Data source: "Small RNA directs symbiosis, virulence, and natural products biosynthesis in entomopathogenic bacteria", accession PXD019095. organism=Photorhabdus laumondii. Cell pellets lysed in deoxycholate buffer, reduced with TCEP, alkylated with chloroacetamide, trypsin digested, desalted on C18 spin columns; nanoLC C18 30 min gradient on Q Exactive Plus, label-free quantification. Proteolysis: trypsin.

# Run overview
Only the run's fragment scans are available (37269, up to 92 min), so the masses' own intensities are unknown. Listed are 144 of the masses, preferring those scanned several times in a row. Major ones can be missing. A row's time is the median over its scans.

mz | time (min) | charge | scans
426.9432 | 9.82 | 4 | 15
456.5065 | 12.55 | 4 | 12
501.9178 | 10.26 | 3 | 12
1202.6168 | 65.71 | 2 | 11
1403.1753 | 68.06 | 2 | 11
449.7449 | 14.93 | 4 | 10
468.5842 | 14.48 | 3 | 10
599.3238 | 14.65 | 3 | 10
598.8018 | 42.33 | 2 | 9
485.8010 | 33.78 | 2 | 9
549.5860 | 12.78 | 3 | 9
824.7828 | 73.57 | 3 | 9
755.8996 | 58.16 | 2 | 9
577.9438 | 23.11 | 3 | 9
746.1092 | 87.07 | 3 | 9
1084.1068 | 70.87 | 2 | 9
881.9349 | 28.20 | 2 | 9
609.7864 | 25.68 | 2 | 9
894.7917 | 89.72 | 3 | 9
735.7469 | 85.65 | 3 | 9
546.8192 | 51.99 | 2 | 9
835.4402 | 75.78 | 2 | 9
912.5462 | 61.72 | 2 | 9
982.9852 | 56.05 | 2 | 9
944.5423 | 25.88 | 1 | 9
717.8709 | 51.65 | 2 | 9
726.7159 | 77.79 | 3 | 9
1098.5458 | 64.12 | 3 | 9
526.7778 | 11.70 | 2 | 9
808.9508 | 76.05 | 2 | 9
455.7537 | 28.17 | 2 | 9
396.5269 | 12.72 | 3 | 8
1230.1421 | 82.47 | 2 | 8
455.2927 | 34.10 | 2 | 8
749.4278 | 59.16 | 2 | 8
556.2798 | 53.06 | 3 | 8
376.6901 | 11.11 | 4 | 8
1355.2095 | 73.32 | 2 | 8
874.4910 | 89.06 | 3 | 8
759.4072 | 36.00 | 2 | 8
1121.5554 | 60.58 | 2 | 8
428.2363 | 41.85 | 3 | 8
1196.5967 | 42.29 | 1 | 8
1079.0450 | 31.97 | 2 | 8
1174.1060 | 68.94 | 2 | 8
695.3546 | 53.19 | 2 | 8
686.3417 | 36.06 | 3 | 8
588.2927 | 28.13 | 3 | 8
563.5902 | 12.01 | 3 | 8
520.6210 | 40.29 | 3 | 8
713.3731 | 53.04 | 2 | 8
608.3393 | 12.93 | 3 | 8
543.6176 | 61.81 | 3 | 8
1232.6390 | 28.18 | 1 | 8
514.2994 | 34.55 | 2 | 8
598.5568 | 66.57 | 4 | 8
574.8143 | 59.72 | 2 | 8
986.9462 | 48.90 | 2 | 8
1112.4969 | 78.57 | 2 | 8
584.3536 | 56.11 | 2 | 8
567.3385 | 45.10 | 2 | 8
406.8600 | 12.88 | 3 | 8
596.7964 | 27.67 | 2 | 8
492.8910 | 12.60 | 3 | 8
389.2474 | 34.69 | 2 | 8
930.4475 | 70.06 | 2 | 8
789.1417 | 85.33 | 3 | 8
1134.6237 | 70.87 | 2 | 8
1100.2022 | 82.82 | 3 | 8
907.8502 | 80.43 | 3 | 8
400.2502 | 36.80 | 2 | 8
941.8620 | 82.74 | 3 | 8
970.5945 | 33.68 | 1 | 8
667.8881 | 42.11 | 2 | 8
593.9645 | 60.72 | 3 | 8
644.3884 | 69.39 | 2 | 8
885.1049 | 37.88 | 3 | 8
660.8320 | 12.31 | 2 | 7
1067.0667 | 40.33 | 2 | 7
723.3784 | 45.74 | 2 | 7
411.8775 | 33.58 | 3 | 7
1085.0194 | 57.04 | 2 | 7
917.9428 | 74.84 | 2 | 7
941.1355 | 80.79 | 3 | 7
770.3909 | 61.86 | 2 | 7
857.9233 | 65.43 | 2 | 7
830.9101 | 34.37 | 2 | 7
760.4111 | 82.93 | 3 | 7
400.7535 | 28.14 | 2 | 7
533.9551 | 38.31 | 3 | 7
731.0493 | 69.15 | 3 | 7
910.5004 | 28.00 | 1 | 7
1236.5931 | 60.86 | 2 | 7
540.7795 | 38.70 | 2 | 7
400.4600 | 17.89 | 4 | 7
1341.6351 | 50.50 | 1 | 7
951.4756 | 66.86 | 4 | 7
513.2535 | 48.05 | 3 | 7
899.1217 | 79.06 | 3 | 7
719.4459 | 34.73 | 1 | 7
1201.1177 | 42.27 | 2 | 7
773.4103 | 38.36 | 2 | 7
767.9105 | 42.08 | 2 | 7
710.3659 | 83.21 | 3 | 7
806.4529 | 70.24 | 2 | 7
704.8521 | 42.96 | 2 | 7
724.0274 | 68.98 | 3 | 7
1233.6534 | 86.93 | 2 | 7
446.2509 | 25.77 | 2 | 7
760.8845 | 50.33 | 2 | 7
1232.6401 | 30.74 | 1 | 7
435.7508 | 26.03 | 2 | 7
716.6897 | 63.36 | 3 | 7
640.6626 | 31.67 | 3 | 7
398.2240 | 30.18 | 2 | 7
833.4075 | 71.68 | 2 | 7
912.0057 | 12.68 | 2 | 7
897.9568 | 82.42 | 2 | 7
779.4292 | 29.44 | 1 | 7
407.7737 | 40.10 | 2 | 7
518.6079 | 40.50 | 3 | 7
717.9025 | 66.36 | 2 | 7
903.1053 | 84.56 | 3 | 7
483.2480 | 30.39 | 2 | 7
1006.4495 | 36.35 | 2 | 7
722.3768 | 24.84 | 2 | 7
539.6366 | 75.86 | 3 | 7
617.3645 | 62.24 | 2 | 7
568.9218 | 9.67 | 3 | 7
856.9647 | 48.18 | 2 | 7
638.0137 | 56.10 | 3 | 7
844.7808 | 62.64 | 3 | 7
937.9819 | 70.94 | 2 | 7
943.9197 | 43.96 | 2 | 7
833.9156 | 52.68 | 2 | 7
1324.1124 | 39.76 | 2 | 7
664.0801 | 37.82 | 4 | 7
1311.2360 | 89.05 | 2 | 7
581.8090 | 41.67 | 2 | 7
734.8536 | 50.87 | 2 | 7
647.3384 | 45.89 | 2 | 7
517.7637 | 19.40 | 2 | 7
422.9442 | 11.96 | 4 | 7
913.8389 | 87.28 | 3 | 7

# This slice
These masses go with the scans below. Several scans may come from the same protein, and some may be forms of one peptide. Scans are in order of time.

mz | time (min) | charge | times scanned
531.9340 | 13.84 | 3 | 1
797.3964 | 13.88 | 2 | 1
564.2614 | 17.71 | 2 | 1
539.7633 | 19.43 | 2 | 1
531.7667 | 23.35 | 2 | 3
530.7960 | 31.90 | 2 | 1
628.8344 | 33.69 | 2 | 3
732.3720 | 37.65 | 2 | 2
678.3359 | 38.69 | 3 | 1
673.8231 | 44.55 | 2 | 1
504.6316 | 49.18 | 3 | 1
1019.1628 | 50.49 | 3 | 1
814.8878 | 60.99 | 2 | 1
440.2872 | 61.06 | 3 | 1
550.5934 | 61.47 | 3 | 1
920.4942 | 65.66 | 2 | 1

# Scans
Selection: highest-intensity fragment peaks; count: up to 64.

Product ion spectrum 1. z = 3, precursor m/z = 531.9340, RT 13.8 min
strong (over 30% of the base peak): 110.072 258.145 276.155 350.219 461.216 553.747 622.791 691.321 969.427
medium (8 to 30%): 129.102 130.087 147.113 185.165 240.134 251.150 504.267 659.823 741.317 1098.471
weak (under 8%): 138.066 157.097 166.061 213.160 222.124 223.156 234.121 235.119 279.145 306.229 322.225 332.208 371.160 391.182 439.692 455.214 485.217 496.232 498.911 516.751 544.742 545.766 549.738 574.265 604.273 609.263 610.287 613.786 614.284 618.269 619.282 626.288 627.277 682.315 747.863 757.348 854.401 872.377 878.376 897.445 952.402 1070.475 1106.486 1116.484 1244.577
Best candidate: VLHPDREQDLDEK - near certain, 99%
Protein: J domain-containing protein (GPY51_04190, A0A6L9JGD0)
Ion assignments: 622.79 is y10^2; 110.07 is H immonium; 258.15 is y2-18; 276.16 is y2; 350.22 is b3; 461.22 is y11^3; 691.32 is y11^2; 185.17 is a2; 129.10 is y1-18; 147.11 is y1; 251.15 is LH internal; 130.09 is y1-17; 659.82 is b11^2; 741.32 is PDREQD internal; 504.27 is y4; 332.21 is b3-18; 213.16 is b2; 614.28 is y10-17^2; 1244.58 is y10; 682.32 is y11-18^2; 613.79 is y10-18^2; 516.75 is y8^2; 391.18 is y3; 235.12 is HP internal; 545.77 is b9^2; 747.86 is y12^2; 498.91 is y12^3; 223.16 is LH-28 internal; 574.27 is y9^2; 626.29 is PDREQ internal; 322.23 is a3

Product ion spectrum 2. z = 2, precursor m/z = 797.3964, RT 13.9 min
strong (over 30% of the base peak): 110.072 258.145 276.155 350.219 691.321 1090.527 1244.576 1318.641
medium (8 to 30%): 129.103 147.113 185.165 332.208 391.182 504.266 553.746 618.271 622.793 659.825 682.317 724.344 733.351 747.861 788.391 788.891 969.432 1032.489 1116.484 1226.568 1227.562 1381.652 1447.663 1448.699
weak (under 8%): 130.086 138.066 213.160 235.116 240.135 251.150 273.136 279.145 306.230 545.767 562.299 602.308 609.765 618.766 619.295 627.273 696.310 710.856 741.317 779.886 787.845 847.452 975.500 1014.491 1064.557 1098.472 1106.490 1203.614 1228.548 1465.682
Same neutral mass as scan 1, in a different charge state and at about the same time. Recurring here: scan 1's y1, y2, y3, y4, y10, y10^2, y11^2 and y12^2.
Best candidate: VLHPDREQDLDEK - near certain, 99%
Protein: J domain-containing protein (GPY51_04190, A0A6L9JGD0)
Ion assignments: 1244.58 is y10; 350.22 is b3; 110.07 is H immonium; 691.32 is y11^2; 1318.64 is b11; 276.16 is y2; 1090.53 is b9; 258.15 is y2-18; 788.89 is parent-17^2; 504.27 is y4; 147.11 is y1; 724.34 is b12^2; 659.83 is b11^2; 682.32 is y11-18^2; 391.18 is y3; 129.10 is y1-18; 788.39 is parent-18^2; 332.21 is b3-18; 1227.56 is y10-18+i; 1226.57 is y10-18; 622.79 is y10^2; 1032.49 is y8; 185.17 is a2; 747.86 is y12^2; 130.09 is y1-17; 1203.61 is b10; 562.30 is b5; 545.77 is b9^2; 975.50 is b8; 251.15 is LH internal; 741.32 is PDREQD internal; 619.30 is y5; 213.16 is b2; 1014.49 is y8-18; 602.31 is b10^2; 235.12 is HP internal; 847.45 is b7; 1228.55 is y10-18+2i

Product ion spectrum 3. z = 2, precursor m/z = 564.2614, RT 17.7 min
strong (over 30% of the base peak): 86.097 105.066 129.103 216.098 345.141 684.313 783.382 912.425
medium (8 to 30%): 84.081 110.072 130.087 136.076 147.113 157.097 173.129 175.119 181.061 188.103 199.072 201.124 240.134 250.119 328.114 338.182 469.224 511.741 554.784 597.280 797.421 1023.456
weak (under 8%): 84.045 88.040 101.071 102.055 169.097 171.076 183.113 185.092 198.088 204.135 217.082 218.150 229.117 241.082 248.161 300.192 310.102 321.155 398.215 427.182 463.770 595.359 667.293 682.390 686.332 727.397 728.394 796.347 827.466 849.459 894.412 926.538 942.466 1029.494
Best candidate: SQEVSQMYR - near certain, 99%
Protein: J domain-containing protein (GPY51_04190, A0A6L9JGD0)
Ion assignments: 216.10 is b2; 912.43 is y7; 684.31 is y5; 783.38 is y6; 345.14 is b3; 199.07 is b2-17; 201.12 is EV-28 internal; 175.12 is y1; 136.08 is Y immonium; 328.11 is b3-17; 338.18 is y2; 469.22 is y3; 511.74 is y8-18^2; 597.28 is y4; 1023.46 is y8-17; 188.10 is a2; 84.05 is E-18 immonium; 894.41 is y7-18; 102.06 is E immonium; 101.07 is Q immonium; 198.09 is b2-18; 427.18 is b4-17; 667.29 is y5-17; 229.12 is EV internal; 321.16 is y2-17

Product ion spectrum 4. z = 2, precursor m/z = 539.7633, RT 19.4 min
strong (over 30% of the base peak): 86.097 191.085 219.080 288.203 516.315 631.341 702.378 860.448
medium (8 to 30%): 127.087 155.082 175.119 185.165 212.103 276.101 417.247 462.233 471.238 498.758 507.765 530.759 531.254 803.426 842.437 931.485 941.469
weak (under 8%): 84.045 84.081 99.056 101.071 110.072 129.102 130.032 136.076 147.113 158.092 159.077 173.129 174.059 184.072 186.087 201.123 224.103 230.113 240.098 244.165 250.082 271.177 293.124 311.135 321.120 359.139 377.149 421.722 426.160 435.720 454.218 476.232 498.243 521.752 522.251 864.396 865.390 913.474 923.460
Best candidate: M(+15.99)AGTADVEIR - near certain, 99%
Protein: Phosphoheptose isomerase (gmhA, Q7N7F7)
Ion assignments: 191.09 is a2; 860.45 is y8; 219.08 is b2; 86.10 is L/I immonium; 288.20 is y2; 702.38 is y6; 631.34 is y5; 516.32 is y4; 507.77 is parent-64^2; 803.43 is y7; 175.12 is y1; 931.49 is y9; 417.25 is y3; 155.08 is b2-64; 212.10 is b3-64; 276.10 is b3; 842.44 is y8-18; 531.25 is parent-17^2; 530.76 is parent-18^2; 359.14 is b4-18; 421.72 is y8-18^2; 377.15 is b4; 84.05 is E-18 immonium; 913.47 is y9-18; 158.09 is y1-17; 271.18 is y2-17; 159.08 is GT internal; 230.11 is AGT internal

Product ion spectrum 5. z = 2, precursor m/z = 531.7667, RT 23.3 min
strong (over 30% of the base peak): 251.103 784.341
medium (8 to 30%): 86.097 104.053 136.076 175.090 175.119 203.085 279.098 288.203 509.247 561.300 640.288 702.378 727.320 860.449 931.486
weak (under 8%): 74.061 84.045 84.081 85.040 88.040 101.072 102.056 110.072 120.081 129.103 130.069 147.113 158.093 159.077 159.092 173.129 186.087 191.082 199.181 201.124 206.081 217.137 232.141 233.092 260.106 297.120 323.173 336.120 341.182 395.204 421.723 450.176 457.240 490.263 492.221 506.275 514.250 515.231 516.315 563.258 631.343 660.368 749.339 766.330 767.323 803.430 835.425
Against scan 4, the neutral mass is about 15.99 Da lighter. Shared peaks include that scan's y1, y2, y4, y5, y6, y7, y8 and y9. Shifted by that mass: that scan's b2 to 203.09, b3 to 260.11.
Best candidate: MAGTADVEIR - near certain, 99%
Protein: Phosphoheptose isomerase (gmhA, Q7N7F7)
Ion assignments: 104.05 is M immonium; 86.10 is L/I immonium; 175.09 is a2; 860.45 is y8; 288.20 is y2; 175.12 is y1; 203.09 is b2; 931.49 is y9; 702.38 is y6; 631.34 is y5; 74.06 is T immonium; 516.32 is y4; 88.04 is D immonium; 84.05 is E-18 immonium; 260.11 is b3; 421.72 is y8-18^2; 803.43 is y7; 457.24 is y9-18^2; 102.06 is E immonium; 158.09 is y1-17

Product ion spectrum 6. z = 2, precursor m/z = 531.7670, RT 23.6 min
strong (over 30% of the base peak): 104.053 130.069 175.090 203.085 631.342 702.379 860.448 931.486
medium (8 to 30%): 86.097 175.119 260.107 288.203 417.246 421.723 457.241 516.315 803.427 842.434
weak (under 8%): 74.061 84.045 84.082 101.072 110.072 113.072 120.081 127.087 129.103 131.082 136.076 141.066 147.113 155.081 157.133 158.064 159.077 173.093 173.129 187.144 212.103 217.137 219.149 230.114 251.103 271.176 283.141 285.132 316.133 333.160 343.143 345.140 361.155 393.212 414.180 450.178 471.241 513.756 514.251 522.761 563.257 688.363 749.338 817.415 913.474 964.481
Same precursor as scan 5 and at about the same time. The peaks in common include that scan's y1, y2, y4, y5, y6, y7, y8 and y9.
Best candidate: MAGTADVEIR - near certain, 99%
Protein: Phosphoheptose isomerase (gmhA, Q7N7F7)
Ion assignments: 175.09 is a2; 104.05 is M immonium; 860.45 is y8; 203.09 is b2; 931.49 is y9; 702.38 is y6; 631.34 is y5; 516.32 is y4; 288.20 is y2; 86.10 is L/I immonium; 175.12 is y1; 803.43 is y7; 260.11 is b3; 421.72 is y8-18^2; 457.24 is y9-18^2; 842.43 is y8-18; 417.25 is y3; 212.10 is AGT-18 internal; 159.08 is GT internal; 913.47 is y9-18; 393.21 is y7-18^2; 131.08 is GT-28 internal; 74.06 is T immonium; 230.11 is AGT internal; 361.16 is b4; 84.05 is E-18 immonium; 343.14 is b4-18; 522.76 is parent-18^2; 155.08 is TA-18 internal; 271.18 is y2-17; 414.18 is b5-18; 173.09 is TA internal; 333.16 is a4; 345.14 is GTAD internal; 141.07 is GT-18 internal

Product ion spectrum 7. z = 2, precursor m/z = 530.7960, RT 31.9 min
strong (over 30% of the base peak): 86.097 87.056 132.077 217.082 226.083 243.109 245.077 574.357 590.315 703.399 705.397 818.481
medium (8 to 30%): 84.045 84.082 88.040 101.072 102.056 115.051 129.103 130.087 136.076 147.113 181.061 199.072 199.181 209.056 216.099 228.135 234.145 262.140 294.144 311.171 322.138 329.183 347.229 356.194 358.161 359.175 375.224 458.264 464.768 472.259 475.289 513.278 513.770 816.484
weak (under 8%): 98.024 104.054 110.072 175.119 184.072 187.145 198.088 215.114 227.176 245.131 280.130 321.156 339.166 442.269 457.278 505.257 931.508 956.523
Best candidate: NQLMVQLSK - near certain, 99%
Protein: J domain-containing protein (GPY51_04190, A0A6L9JGD0)
Ion assignments: 86.10 is L/I immonium; 243.11 is b2; 705.40 is y6; 818.48 is y7; 226.08 is b2-17; 87.06 is a1; 574.36 is y5; 147.11 is y1; 234.15 is y2; 129.10 is y1-18; 347.23 is y3; 475.29 is y4; 356.19 is b3; 359.18 is MVQ internal; 101.07 is Q immonium; 84.08 is K-17 immonium; 84.05 is Q-17 immonium; 228.14 is VQ internal; 329.18 is QLS internal; 472.26 is QLMV internal; 464.77 is y8-18^2; 130.09 is y1-17; 311.17 is QLS-18 internal; 458.26 is y4-17; 339.17 is b3-17; 104.05 is M immonium; 245.13 is LM internal; 457.28 is y4-18; 215.11 is a2

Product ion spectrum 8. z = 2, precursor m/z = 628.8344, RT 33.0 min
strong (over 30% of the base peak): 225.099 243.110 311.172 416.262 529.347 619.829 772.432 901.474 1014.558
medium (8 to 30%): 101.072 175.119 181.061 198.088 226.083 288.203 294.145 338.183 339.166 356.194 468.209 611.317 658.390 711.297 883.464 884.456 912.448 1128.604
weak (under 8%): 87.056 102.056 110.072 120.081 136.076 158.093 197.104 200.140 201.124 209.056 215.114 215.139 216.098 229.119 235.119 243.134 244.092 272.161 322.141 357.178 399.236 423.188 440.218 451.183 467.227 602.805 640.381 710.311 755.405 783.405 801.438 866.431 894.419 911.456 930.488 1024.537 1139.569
Best candidate: QNIENEIQLR - near certain, 99%
Protein: J domain-containing protein (GPY51_04190, A0A6L9JGD0)
Ion assignments: 619.83 is parent-18^2; 901.47 is y7; 772.43 is y6; 1014.56 is y8; 243.11 is b2; 225.10 is b2-18; 529.35 is y4; 416.26 is y3; 226.08 is b2-17; 175.12 is y1; 658.39 is y5; 101.07 is a1; 339.17 is b3-17; 884.46 is y7-17; 288.20 is y2; 883.46 is y7-18; 711.30 is b6-17; 338.18 is b3-18; 1128.60 is y9; 356.19 is b3; 468.21 is b4-17; 755.41 is y6-17; 244.09 is EN internal; 243.13 is IE internal; 467.23 is b4-18; 102.06 is E immonium; 215.11 is a2; 710.31 is b6-18; 640.38 is y5-18; 399.24 is y3-17; 216.10 is EN-28 internal; 357.18 is NIE internal; 158.09 is y1-17; 215.14 is IE-28 internal; 87.06 is N immonium

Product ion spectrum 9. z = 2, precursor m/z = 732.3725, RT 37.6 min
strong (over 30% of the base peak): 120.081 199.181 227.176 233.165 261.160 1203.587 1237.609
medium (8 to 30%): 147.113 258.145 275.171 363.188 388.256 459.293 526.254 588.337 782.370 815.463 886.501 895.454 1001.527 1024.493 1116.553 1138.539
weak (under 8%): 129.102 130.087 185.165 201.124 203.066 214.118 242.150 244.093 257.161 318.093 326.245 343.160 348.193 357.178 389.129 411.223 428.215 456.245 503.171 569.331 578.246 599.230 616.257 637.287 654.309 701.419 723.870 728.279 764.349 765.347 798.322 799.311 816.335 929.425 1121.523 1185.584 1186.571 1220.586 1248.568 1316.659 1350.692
Best candidate: FLSDDANIEAIQK - near certain, 99%
Protein: Phosphoheptose isomerase (gmhA, Q7N7F7)
Ion assignments: 233.17 is a2; 120.08 is F immonium; 1203.59 is y11; 261.16 is b2; 588.34 is y5; 459.29 is y4; 815.46 is y7; 886.50 is y8; 275.17 is y2; 1116.55 is y10; 258.15 is y2-17; 1001.53 is y9; 147.11 is y1; 388.26 is y3; 701.42 is y6; 318.09 is SDD internal; 129.10 is y1-18; 257.16 is y2-18; 1186.57 is y11-18+i; 348.19 is b3; 357.18 is NIE internal; 203.07 is SD internal; 130.09 is y1-17; 1185.58 is y11-18; 242.15 is IQ internal; 201.12 is LS internal; 389.13 is SDDA internal; 428.22 is ANIE internal; 1316.66 is y12; 578.25 is b5
Apparently also in the isolation window: IIVNELQQYSEK (2+), giving 227.18 is b2; 326.25 is b3; 363.19 is y3; 526.25 is y4; 569.33 is b5; 654.31 is y5; 782.37 is y6; 895.45 is y7; 1024.49 is y8; 1138.54 is y9; 1237.61 is y10; 1350.69 is y11

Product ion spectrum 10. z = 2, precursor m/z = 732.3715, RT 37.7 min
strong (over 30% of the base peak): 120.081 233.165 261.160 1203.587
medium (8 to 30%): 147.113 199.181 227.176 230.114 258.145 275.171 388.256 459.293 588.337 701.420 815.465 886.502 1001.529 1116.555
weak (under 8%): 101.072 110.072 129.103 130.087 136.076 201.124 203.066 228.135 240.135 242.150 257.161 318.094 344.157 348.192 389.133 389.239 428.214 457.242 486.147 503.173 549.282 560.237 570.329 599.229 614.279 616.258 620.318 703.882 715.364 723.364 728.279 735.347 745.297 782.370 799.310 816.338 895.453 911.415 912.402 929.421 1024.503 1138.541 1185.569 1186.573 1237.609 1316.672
The same precursor as scan 9 and at about the same time. Shared peaks include scan 9's y5, y6, y7, y8, y9, y10, y11 and y12.
Best candidate: FLSDDANIEAIQK - near certain, 99%
Protein: Phosphoheptose isomerase (gmhA, Q7N7F7)
Ion assignments: 233.17 is a2; 120.08 is F immonium; 1203.59 is y11; 261.16 is b2; 588.34 is y5; 459.29 is y4; 815.47 is y7; 1116.56 is y10; 275.17 is y2; 886.50 is y8; 1001.53 is y9; 147.11 is y1; 258.15 is y2-17; 388.26 is y3; 701.42 is y6; 257.16 is y2-18; 129.10 is y1-18; 318.09 is SDD internal; 101.07 is Q immonium; 348.19 is b3; 242.15 is IQ internal; 201.12 is LS internal; 428.21 is ANIE internal; 130.09 is y1-17; 1186.57 is y11-18+i; 1316.67 is y12; 203.07 is SD internal; 723.36 is parent-18^2; 1185.57 is y11-18; 389.13 is SDDA internal; 560.24 is b5-18; 570.33 is y5-18; 228.14 is NI internal
Apparently also in the isolation window: IIVNELQQYSEK (2+), giving 227.18 is b2; 782.37 is y6; 895.45 is y7; 1024.50 is y8; 1138.54 is y9; 1237.61 is y10

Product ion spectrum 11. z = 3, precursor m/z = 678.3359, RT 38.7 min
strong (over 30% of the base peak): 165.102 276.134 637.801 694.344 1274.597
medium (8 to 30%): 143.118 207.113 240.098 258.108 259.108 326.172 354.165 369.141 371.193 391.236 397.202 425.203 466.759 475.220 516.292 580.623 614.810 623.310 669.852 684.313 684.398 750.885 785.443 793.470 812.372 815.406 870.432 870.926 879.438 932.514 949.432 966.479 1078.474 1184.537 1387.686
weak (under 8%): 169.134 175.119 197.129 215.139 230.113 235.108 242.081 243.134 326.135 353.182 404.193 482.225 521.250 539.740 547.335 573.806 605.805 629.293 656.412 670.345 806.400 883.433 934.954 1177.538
Best candidate: FQQEILPVEHQYMQSR - near certain, 99%
Protein: J domain-containing protein (GPY51_04190, A0A6L9JGD0)
Ion assignments: 637.80 is y10^2; 1274.60 is y10; 276.13 is b2; 694.34 is y11^2; 870.93 is y14-17^2; 949.43 is y7; 371.19 is QEI internal; 812.37 is y6; 258.11 is QE internal; 259.11 is b2-17; 1078.47 is y8; 684.31 is y5; 240.10 is QE-18 internal; 475.22 is y7^2; 870.43 is y14-18^2; 879.44 is y14^2; 326.17 is PVE internal; 815.41 is y13^2; 750.89 is y12^2; 1387.69 is y11; 353.18 is QEI-18 internal; 629.29 is b5-17; 243.13 is EI internal; 1177.54 is y9; 521.25 is y4; 169.13 is PV-28 internal; 539.74 is y8^2; 404.19 is b3; 806.40 is y13-18^2; 230.11 is QE-28 internal; 934.95 is y15-17^2; 197.13 is PV internal; 215.14 is EI-28 internal; 175.12 is y1

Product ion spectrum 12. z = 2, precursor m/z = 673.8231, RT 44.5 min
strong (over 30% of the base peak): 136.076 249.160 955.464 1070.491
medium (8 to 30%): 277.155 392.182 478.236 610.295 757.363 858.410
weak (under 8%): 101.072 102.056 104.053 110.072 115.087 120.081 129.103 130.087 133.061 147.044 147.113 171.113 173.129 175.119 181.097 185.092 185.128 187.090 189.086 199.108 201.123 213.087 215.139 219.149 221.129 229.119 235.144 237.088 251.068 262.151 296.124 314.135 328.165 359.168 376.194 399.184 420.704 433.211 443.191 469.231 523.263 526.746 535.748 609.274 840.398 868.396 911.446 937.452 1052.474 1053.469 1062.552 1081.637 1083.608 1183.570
Best candidate: YIDPTFSFNSR - near certain, 99%
Protein: J domain-containing protein (GPY51_04190, A0A6L9JGD0)
Ion assignments: 249.16 is a2; 955.46 is y8; 136.08 is Y immonium; 1070.49 is y9; 610.30 is y5; 757.36 is y6; 277.16 is b2; 478.24 is y8^2; 858.41 is y7; 392.18 is b3; 120.08 is F immonium; 420.70 is y7-18^2; 523.26 is y4; 199.11 is PT internal; 171.11 is PT-28 internal; 314.14 is DPT internal; 185.09 is DP-28 internal; 296.12 is DPT-18 internal; 175.12 is y1; 937.45 is y8-18; 213.09 is DP internal; 376.19 is y3; 1053.47 is y9-17; 181.10 is PT-18 internal; 201.12 is ID-28 internal; 229.12 is ID internal; 535.75 is y9^2; 1183.57 is y10; 262.15 is y2; 1052.47 is y9-18; 840.40 is y7-18; 526.75 is y9-18^2; 469.23 is y8-18^2; 433.21 is PTFS internal; 359.17 is y3-17

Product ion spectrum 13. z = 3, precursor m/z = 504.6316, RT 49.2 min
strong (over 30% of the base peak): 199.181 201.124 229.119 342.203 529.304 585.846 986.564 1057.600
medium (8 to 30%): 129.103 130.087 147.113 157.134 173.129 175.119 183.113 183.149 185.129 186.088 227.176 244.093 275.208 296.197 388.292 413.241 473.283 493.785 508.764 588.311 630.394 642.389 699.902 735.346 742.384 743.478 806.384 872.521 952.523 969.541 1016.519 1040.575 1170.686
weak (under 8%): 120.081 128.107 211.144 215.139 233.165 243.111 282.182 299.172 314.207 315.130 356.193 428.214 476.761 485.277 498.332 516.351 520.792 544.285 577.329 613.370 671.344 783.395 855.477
Best candidate: IDILANELNQLKK - near certain, 99%
Protein: J domain-containing protein (GPY51_04190, A0A6L9JGD0)
Ion assignments: 201.12 is a2; 229.12 is b2; 1057.60 is y9; 585.85 is y10^2; 529.30 is y9^2; 986.56 is y8; 199.18 is IL-28 internal; 342.20 is b3; 227.18 is IL internal; 743.48 is y6; 699.90 is y12^2; 630.39 is y5; 129.10 is y1-18; 157.13 is LA-28 internal; 147.11 is y1; 642.39 is y11^2; 872.52 is y7; 493.79 is y8^2; 1170.69 is y10; 275.21 is y2; 185.13 is LA internal; 1040.58 is y9-17; 130.09 is y1-17; 388.29 is y3; 244.09 is NE internal; 186.09 is AN internal; 413.24 is DILA internal; 969.54 is y8-17; 315.13 is ANE internal; 356.19 is LNQ internal; 577.33 is y10-17^2; 520.79 is y9-17^2; 428.21 is LANE internal; 299.17 is LAN internal; 314.21 is a3; 516.35 is y4; 243.11 is NQ internal; 485.28 is y8-17^2; 613.37 is y5-17
Apparently also in the isolation window: VTLIAPIAM(+15.99)DQGLR (3+), giving 175.12 is y1; 473.28 is y4; 498.33 is b5; 588.31 is y5; 735.35 is y6; 806.38 is y7; 1016.52 is y9

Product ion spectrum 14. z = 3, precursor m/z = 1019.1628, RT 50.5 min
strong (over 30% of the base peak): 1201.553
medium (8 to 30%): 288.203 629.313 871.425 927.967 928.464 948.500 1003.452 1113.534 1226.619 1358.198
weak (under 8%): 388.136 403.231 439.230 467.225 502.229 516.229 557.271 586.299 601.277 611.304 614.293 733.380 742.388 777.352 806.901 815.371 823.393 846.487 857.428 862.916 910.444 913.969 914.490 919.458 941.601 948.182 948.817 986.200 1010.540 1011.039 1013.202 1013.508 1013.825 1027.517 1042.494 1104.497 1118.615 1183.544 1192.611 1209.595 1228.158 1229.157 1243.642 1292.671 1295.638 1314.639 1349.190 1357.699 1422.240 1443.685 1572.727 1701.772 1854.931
Best candidate: LTDHFSNLNALKEEEIPTPEQMDDIR - near certain, 99%
Protein: J domain-containing protein (GPY51_04190, A0A6L9JGD0)
Ion assignments: 1201.55 is y10; 928.46 is b8; 1226.62 is b11; 1003.45 is y8; 288.20 is y2; 871.43 is b15^2; 1113.53 is b10; 927.97 is b16^2; 1314.64 is y11; 502.23 is y8^2; 742.39 is b13^2; 614.29 is b5; 806.90 is b14^2; 1042.49 is b9; 1854.93 is b16; 601.28 is y10^2; 1443.69 is y12; 1701.77 is y14; 1104.50 is y9; 516.23 is KEEE internal; 467.23 is b4; 1209.60 is b11-17; 403.23 is y3; 919.46 is b16-17^2; 1572.73 is y13; 815.37 is b7; 862.92 is b15-17^2; 1183.54 is y10-18; 388.14 is EEE internal; 777.35 is y6; 733.38 is b13-18^2; 439.23 is a4; 586.30 is a5; 557.27 is b10^2; 910.44 is b8-18

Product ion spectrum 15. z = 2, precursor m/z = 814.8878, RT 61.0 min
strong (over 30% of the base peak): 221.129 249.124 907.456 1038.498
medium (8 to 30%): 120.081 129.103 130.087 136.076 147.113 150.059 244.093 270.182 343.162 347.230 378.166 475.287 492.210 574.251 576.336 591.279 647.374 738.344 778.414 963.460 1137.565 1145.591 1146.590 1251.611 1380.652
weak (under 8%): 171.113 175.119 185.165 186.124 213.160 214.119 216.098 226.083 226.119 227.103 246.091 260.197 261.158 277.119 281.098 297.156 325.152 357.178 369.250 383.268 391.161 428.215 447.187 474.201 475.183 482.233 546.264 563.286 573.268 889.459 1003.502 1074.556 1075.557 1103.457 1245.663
Best candidate: TFENVMEMATQSIK - near certain, 99%
Protein: 2-isopropylmalate synthase (leuA, Q7N129)
Ion assignments: 221.13 is a2; 1038.50 is y9; 249.12 is b2; 907.46 is y8; 778.41 is y7; 120.08 is F immonium; 1251.61 is y11; 576.34 is y5; 647.37 is y6; 244.09 is EN internal; 492.21 is b4; 1380.65 is y12; 591.28 is b5; 1137.57 is y10; 147.11 is y1; 378.17 is b3; 129.10 is y1-18; 347.23 is y3; 343.16 is ENV internal; 574.25 is b5-17; 475.29 is y4; 130.09 is y1-17; 391.16 is FEN internal; 214.12 is NV internal; 277.12 is FE internal; 260.20 is y2; 474.20 is b4-18; 563.29 is a5; 475.18 is b4-17; 186.12 is NV-28 internal; 226.08 is EN-18 internal; 216.10 is QS internal; 325.15 is ENV-18 internal; 573.27 is b5-18

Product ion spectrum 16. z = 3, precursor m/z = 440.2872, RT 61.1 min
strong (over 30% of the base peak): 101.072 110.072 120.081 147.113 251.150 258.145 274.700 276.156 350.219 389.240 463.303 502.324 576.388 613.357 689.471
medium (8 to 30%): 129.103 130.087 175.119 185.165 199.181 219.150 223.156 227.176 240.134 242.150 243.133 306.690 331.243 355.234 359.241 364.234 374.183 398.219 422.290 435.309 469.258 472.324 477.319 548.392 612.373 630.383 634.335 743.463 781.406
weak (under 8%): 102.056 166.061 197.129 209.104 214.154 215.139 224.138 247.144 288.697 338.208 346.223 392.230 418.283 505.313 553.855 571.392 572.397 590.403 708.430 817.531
Best candidate: VIHILIQLIEK - near certain, 99%
Protein: Phosphoheptose isomerase (gmhA, Q7N7F7)
Ion assignments: 463.30 is b4; 576.39 is b5; 350.22 is b3; 502.32 is y4; 613.36 is y5-17; 276.16 is y2; 101.07 is Q immonium; 258.15 is y2-18; 389.24 is y3; 147.11 is y1; 251.15 is IH internal; 110.07 is H immonium; 689.47 is b6; 630.38 is y5; 129.10 is y1-18; 199.18 is IL-28 internal; 364.23 is IHI internal; 130.09 is y1-17; 242.15 is IQ internal; 227.18 is IL internal; 306.69 is y5-18^2; 477.32 is IHIL internal; 185.17 is a2; 548.39 is a5; 223.16 is IH-28 internal; 355.23 is LIQ internal; 612.37 is y5-18; 435.31 is a4; 243.13 is IE internal; 743.46 is y6; 215.14 is IE-28 internal; 817.53 is b7; 288.70 is b5^2; 553.86 is y9^2; 214.15 is IQ-28 internal; 102.06 is E immonium

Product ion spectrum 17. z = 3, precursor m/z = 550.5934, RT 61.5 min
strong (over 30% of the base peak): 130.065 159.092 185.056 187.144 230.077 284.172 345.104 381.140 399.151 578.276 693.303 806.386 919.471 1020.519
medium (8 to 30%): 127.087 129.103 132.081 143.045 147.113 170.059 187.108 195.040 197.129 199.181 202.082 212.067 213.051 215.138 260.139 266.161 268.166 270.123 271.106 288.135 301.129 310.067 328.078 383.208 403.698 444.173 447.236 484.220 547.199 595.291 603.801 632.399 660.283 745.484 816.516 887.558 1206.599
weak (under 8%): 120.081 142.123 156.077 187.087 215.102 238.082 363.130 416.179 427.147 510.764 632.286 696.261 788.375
Best candidate: DNDVWTIIDMYHK - near certain, 99%
Protein: J domain-containing protein (GPY51_04190, A0A6L9JGD0)
Ion assignments: 159.09 is W immonium; 806.39 is y6; 693.30 is y5; 919.47 is y7; 345.10 is b3; 284.17 is y2; 1020.52 is y8; 230.08 is b2; 187.14 is TI-28 internal; 578.28 is y4; 288.14 is WT internal; 187.11 is DV-28 internal; 595.29 is y9-17^2; 328.08 is b3-17; 213.05 is b2-17; 266.16 is y2-18; 270.12 is WT-18 internal; 215.14 is TI internal; 447.24 is y3; 202.08 is a2; 603.80 is y9^2; 212.07 is b2-18; 147.11 is y1; 260.14 is WT-28 internal; 444.17 is b4; 197.13 is TI-18 internal; 129.10 is y1-18; 1206.60 is y9; 547.20 is DMYH internal; 403.70 is y6^2; 301.13 is YH internal; 510.76 is y8^2; 416.18 is a4; 215.10 is DV internal; 788.38 is y6-18; 427.15 is b4-17

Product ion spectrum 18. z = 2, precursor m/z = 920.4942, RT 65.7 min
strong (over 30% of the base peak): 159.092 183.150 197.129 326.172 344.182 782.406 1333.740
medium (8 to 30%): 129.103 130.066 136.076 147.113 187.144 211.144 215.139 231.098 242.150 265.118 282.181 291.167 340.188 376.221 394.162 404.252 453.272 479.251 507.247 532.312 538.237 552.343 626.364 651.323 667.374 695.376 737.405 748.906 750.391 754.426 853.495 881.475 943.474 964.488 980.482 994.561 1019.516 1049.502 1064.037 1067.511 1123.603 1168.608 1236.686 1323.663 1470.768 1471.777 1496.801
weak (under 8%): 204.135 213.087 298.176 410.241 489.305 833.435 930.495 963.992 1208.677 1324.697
Best candidate: ITEYPIELVSYQLSGK - near certain, 99%
Protein: 2-isopropylmalate synthase (leuA, Q7N129)
Ion assignments: 1333.74 is y12; 326.17 is b3-18; 197.13 is b2-18; 782.41 is y7; 344.18 is b3; 183.15 is PI-28 internal; 1123.60 is y10; 215.14 is b2; 211.14 is PI internal; 881.48 is y8; 994.56 is y9; 667.37 is y12^2; 187.14 is a2; 340.19 is PIE internal; 136.08 is Y immonium; 453.27 is PIEL internal; 479.25 is a4; 1236.69 is y11; 231.10 is TE internal; 394.16 is TEY internal; 748.91 is y13^2; 129.10 is y1-18; 291.17 is y3; 695.38 is y6; 1496.80 is y13; 242.15 is QL internal; 507.25 is b4; 552.34 is PIELV internal; 147.11 is y1; 532.31 is y5; 404.25 is y4; 213.09 is TE-18 internal; 204.14 is y2

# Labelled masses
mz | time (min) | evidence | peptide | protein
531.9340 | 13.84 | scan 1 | VLHPDREQDLDEK | J domain-containing protein (A0A6L9JGD0)
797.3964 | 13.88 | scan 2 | VLHPDREQDLDEK | J domain-containing protein (A0A6L9JGD0)
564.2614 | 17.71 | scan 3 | SQEVSQMYR | J domain-containing protein (A0A6L9JGD0)
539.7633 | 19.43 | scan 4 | M(+15.99)AGTADVEIR | gmhA
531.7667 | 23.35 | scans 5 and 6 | MAGTADVEIR | gmhA
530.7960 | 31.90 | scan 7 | NQLMVQLSK | J domain-containing protein (A0A6L9JGD0)
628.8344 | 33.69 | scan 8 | QNIENEIQLR | J domain-containing protein (A0A6L9JGD0)
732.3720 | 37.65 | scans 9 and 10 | FLSDDANIEAIQK | gmhA
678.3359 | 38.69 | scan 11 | FQQEILPVEHQYMQSR | J domain-containing protein (A0A6L9JGD0)
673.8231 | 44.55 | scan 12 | YIDPTFSFNSR | J domain-containing protein (A0A6L9JGD0)
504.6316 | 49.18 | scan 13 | IDILANELNQLKK | J domain-containing protein (A0A6L9JGD0)
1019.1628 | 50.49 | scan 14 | LTDHFSNLNALKEEEIPTPEQMDDIR | J domain-containing protein (A0A6L9JGD0)
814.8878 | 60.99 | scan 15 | TFENVMEMATQSIK | leuA
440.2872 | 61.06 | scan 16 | VIHILIQLIEK | gmhA
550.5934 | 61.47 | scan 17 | DNDVWTIIDMYHK | J domain-containing protein (A0A6L9JGD0)
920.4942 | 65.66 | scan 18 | ITEYPIELVSYQLSGK | leuA

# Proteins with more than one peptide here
- Scans 1, 2, 3, 7, 8, 11, 12, 13, 14 and 17: 9 peptides of J domain-containing protein (GPY51_04190, A0A6L9JGD0). These scans cover residues 51-66, 115-140, 211-219, 224-236, 240-248, 252-275, 288-300 and 333-342 of its 376 residues.
- Scans 4, 5, 6, 9, 10 and 16: 3 peptides of Phosphoheptose isomerase (gmhA, Q7N7F7). These scans cover residues 20-32, 152-161 and 178-188 of its 193 residues.
- Scans 15 and 18: 2 peptides of 2-isopropylmalate synthase (leuA, Q7N129). These scans cover residues 114-127 and 439-454 of its 520 residues.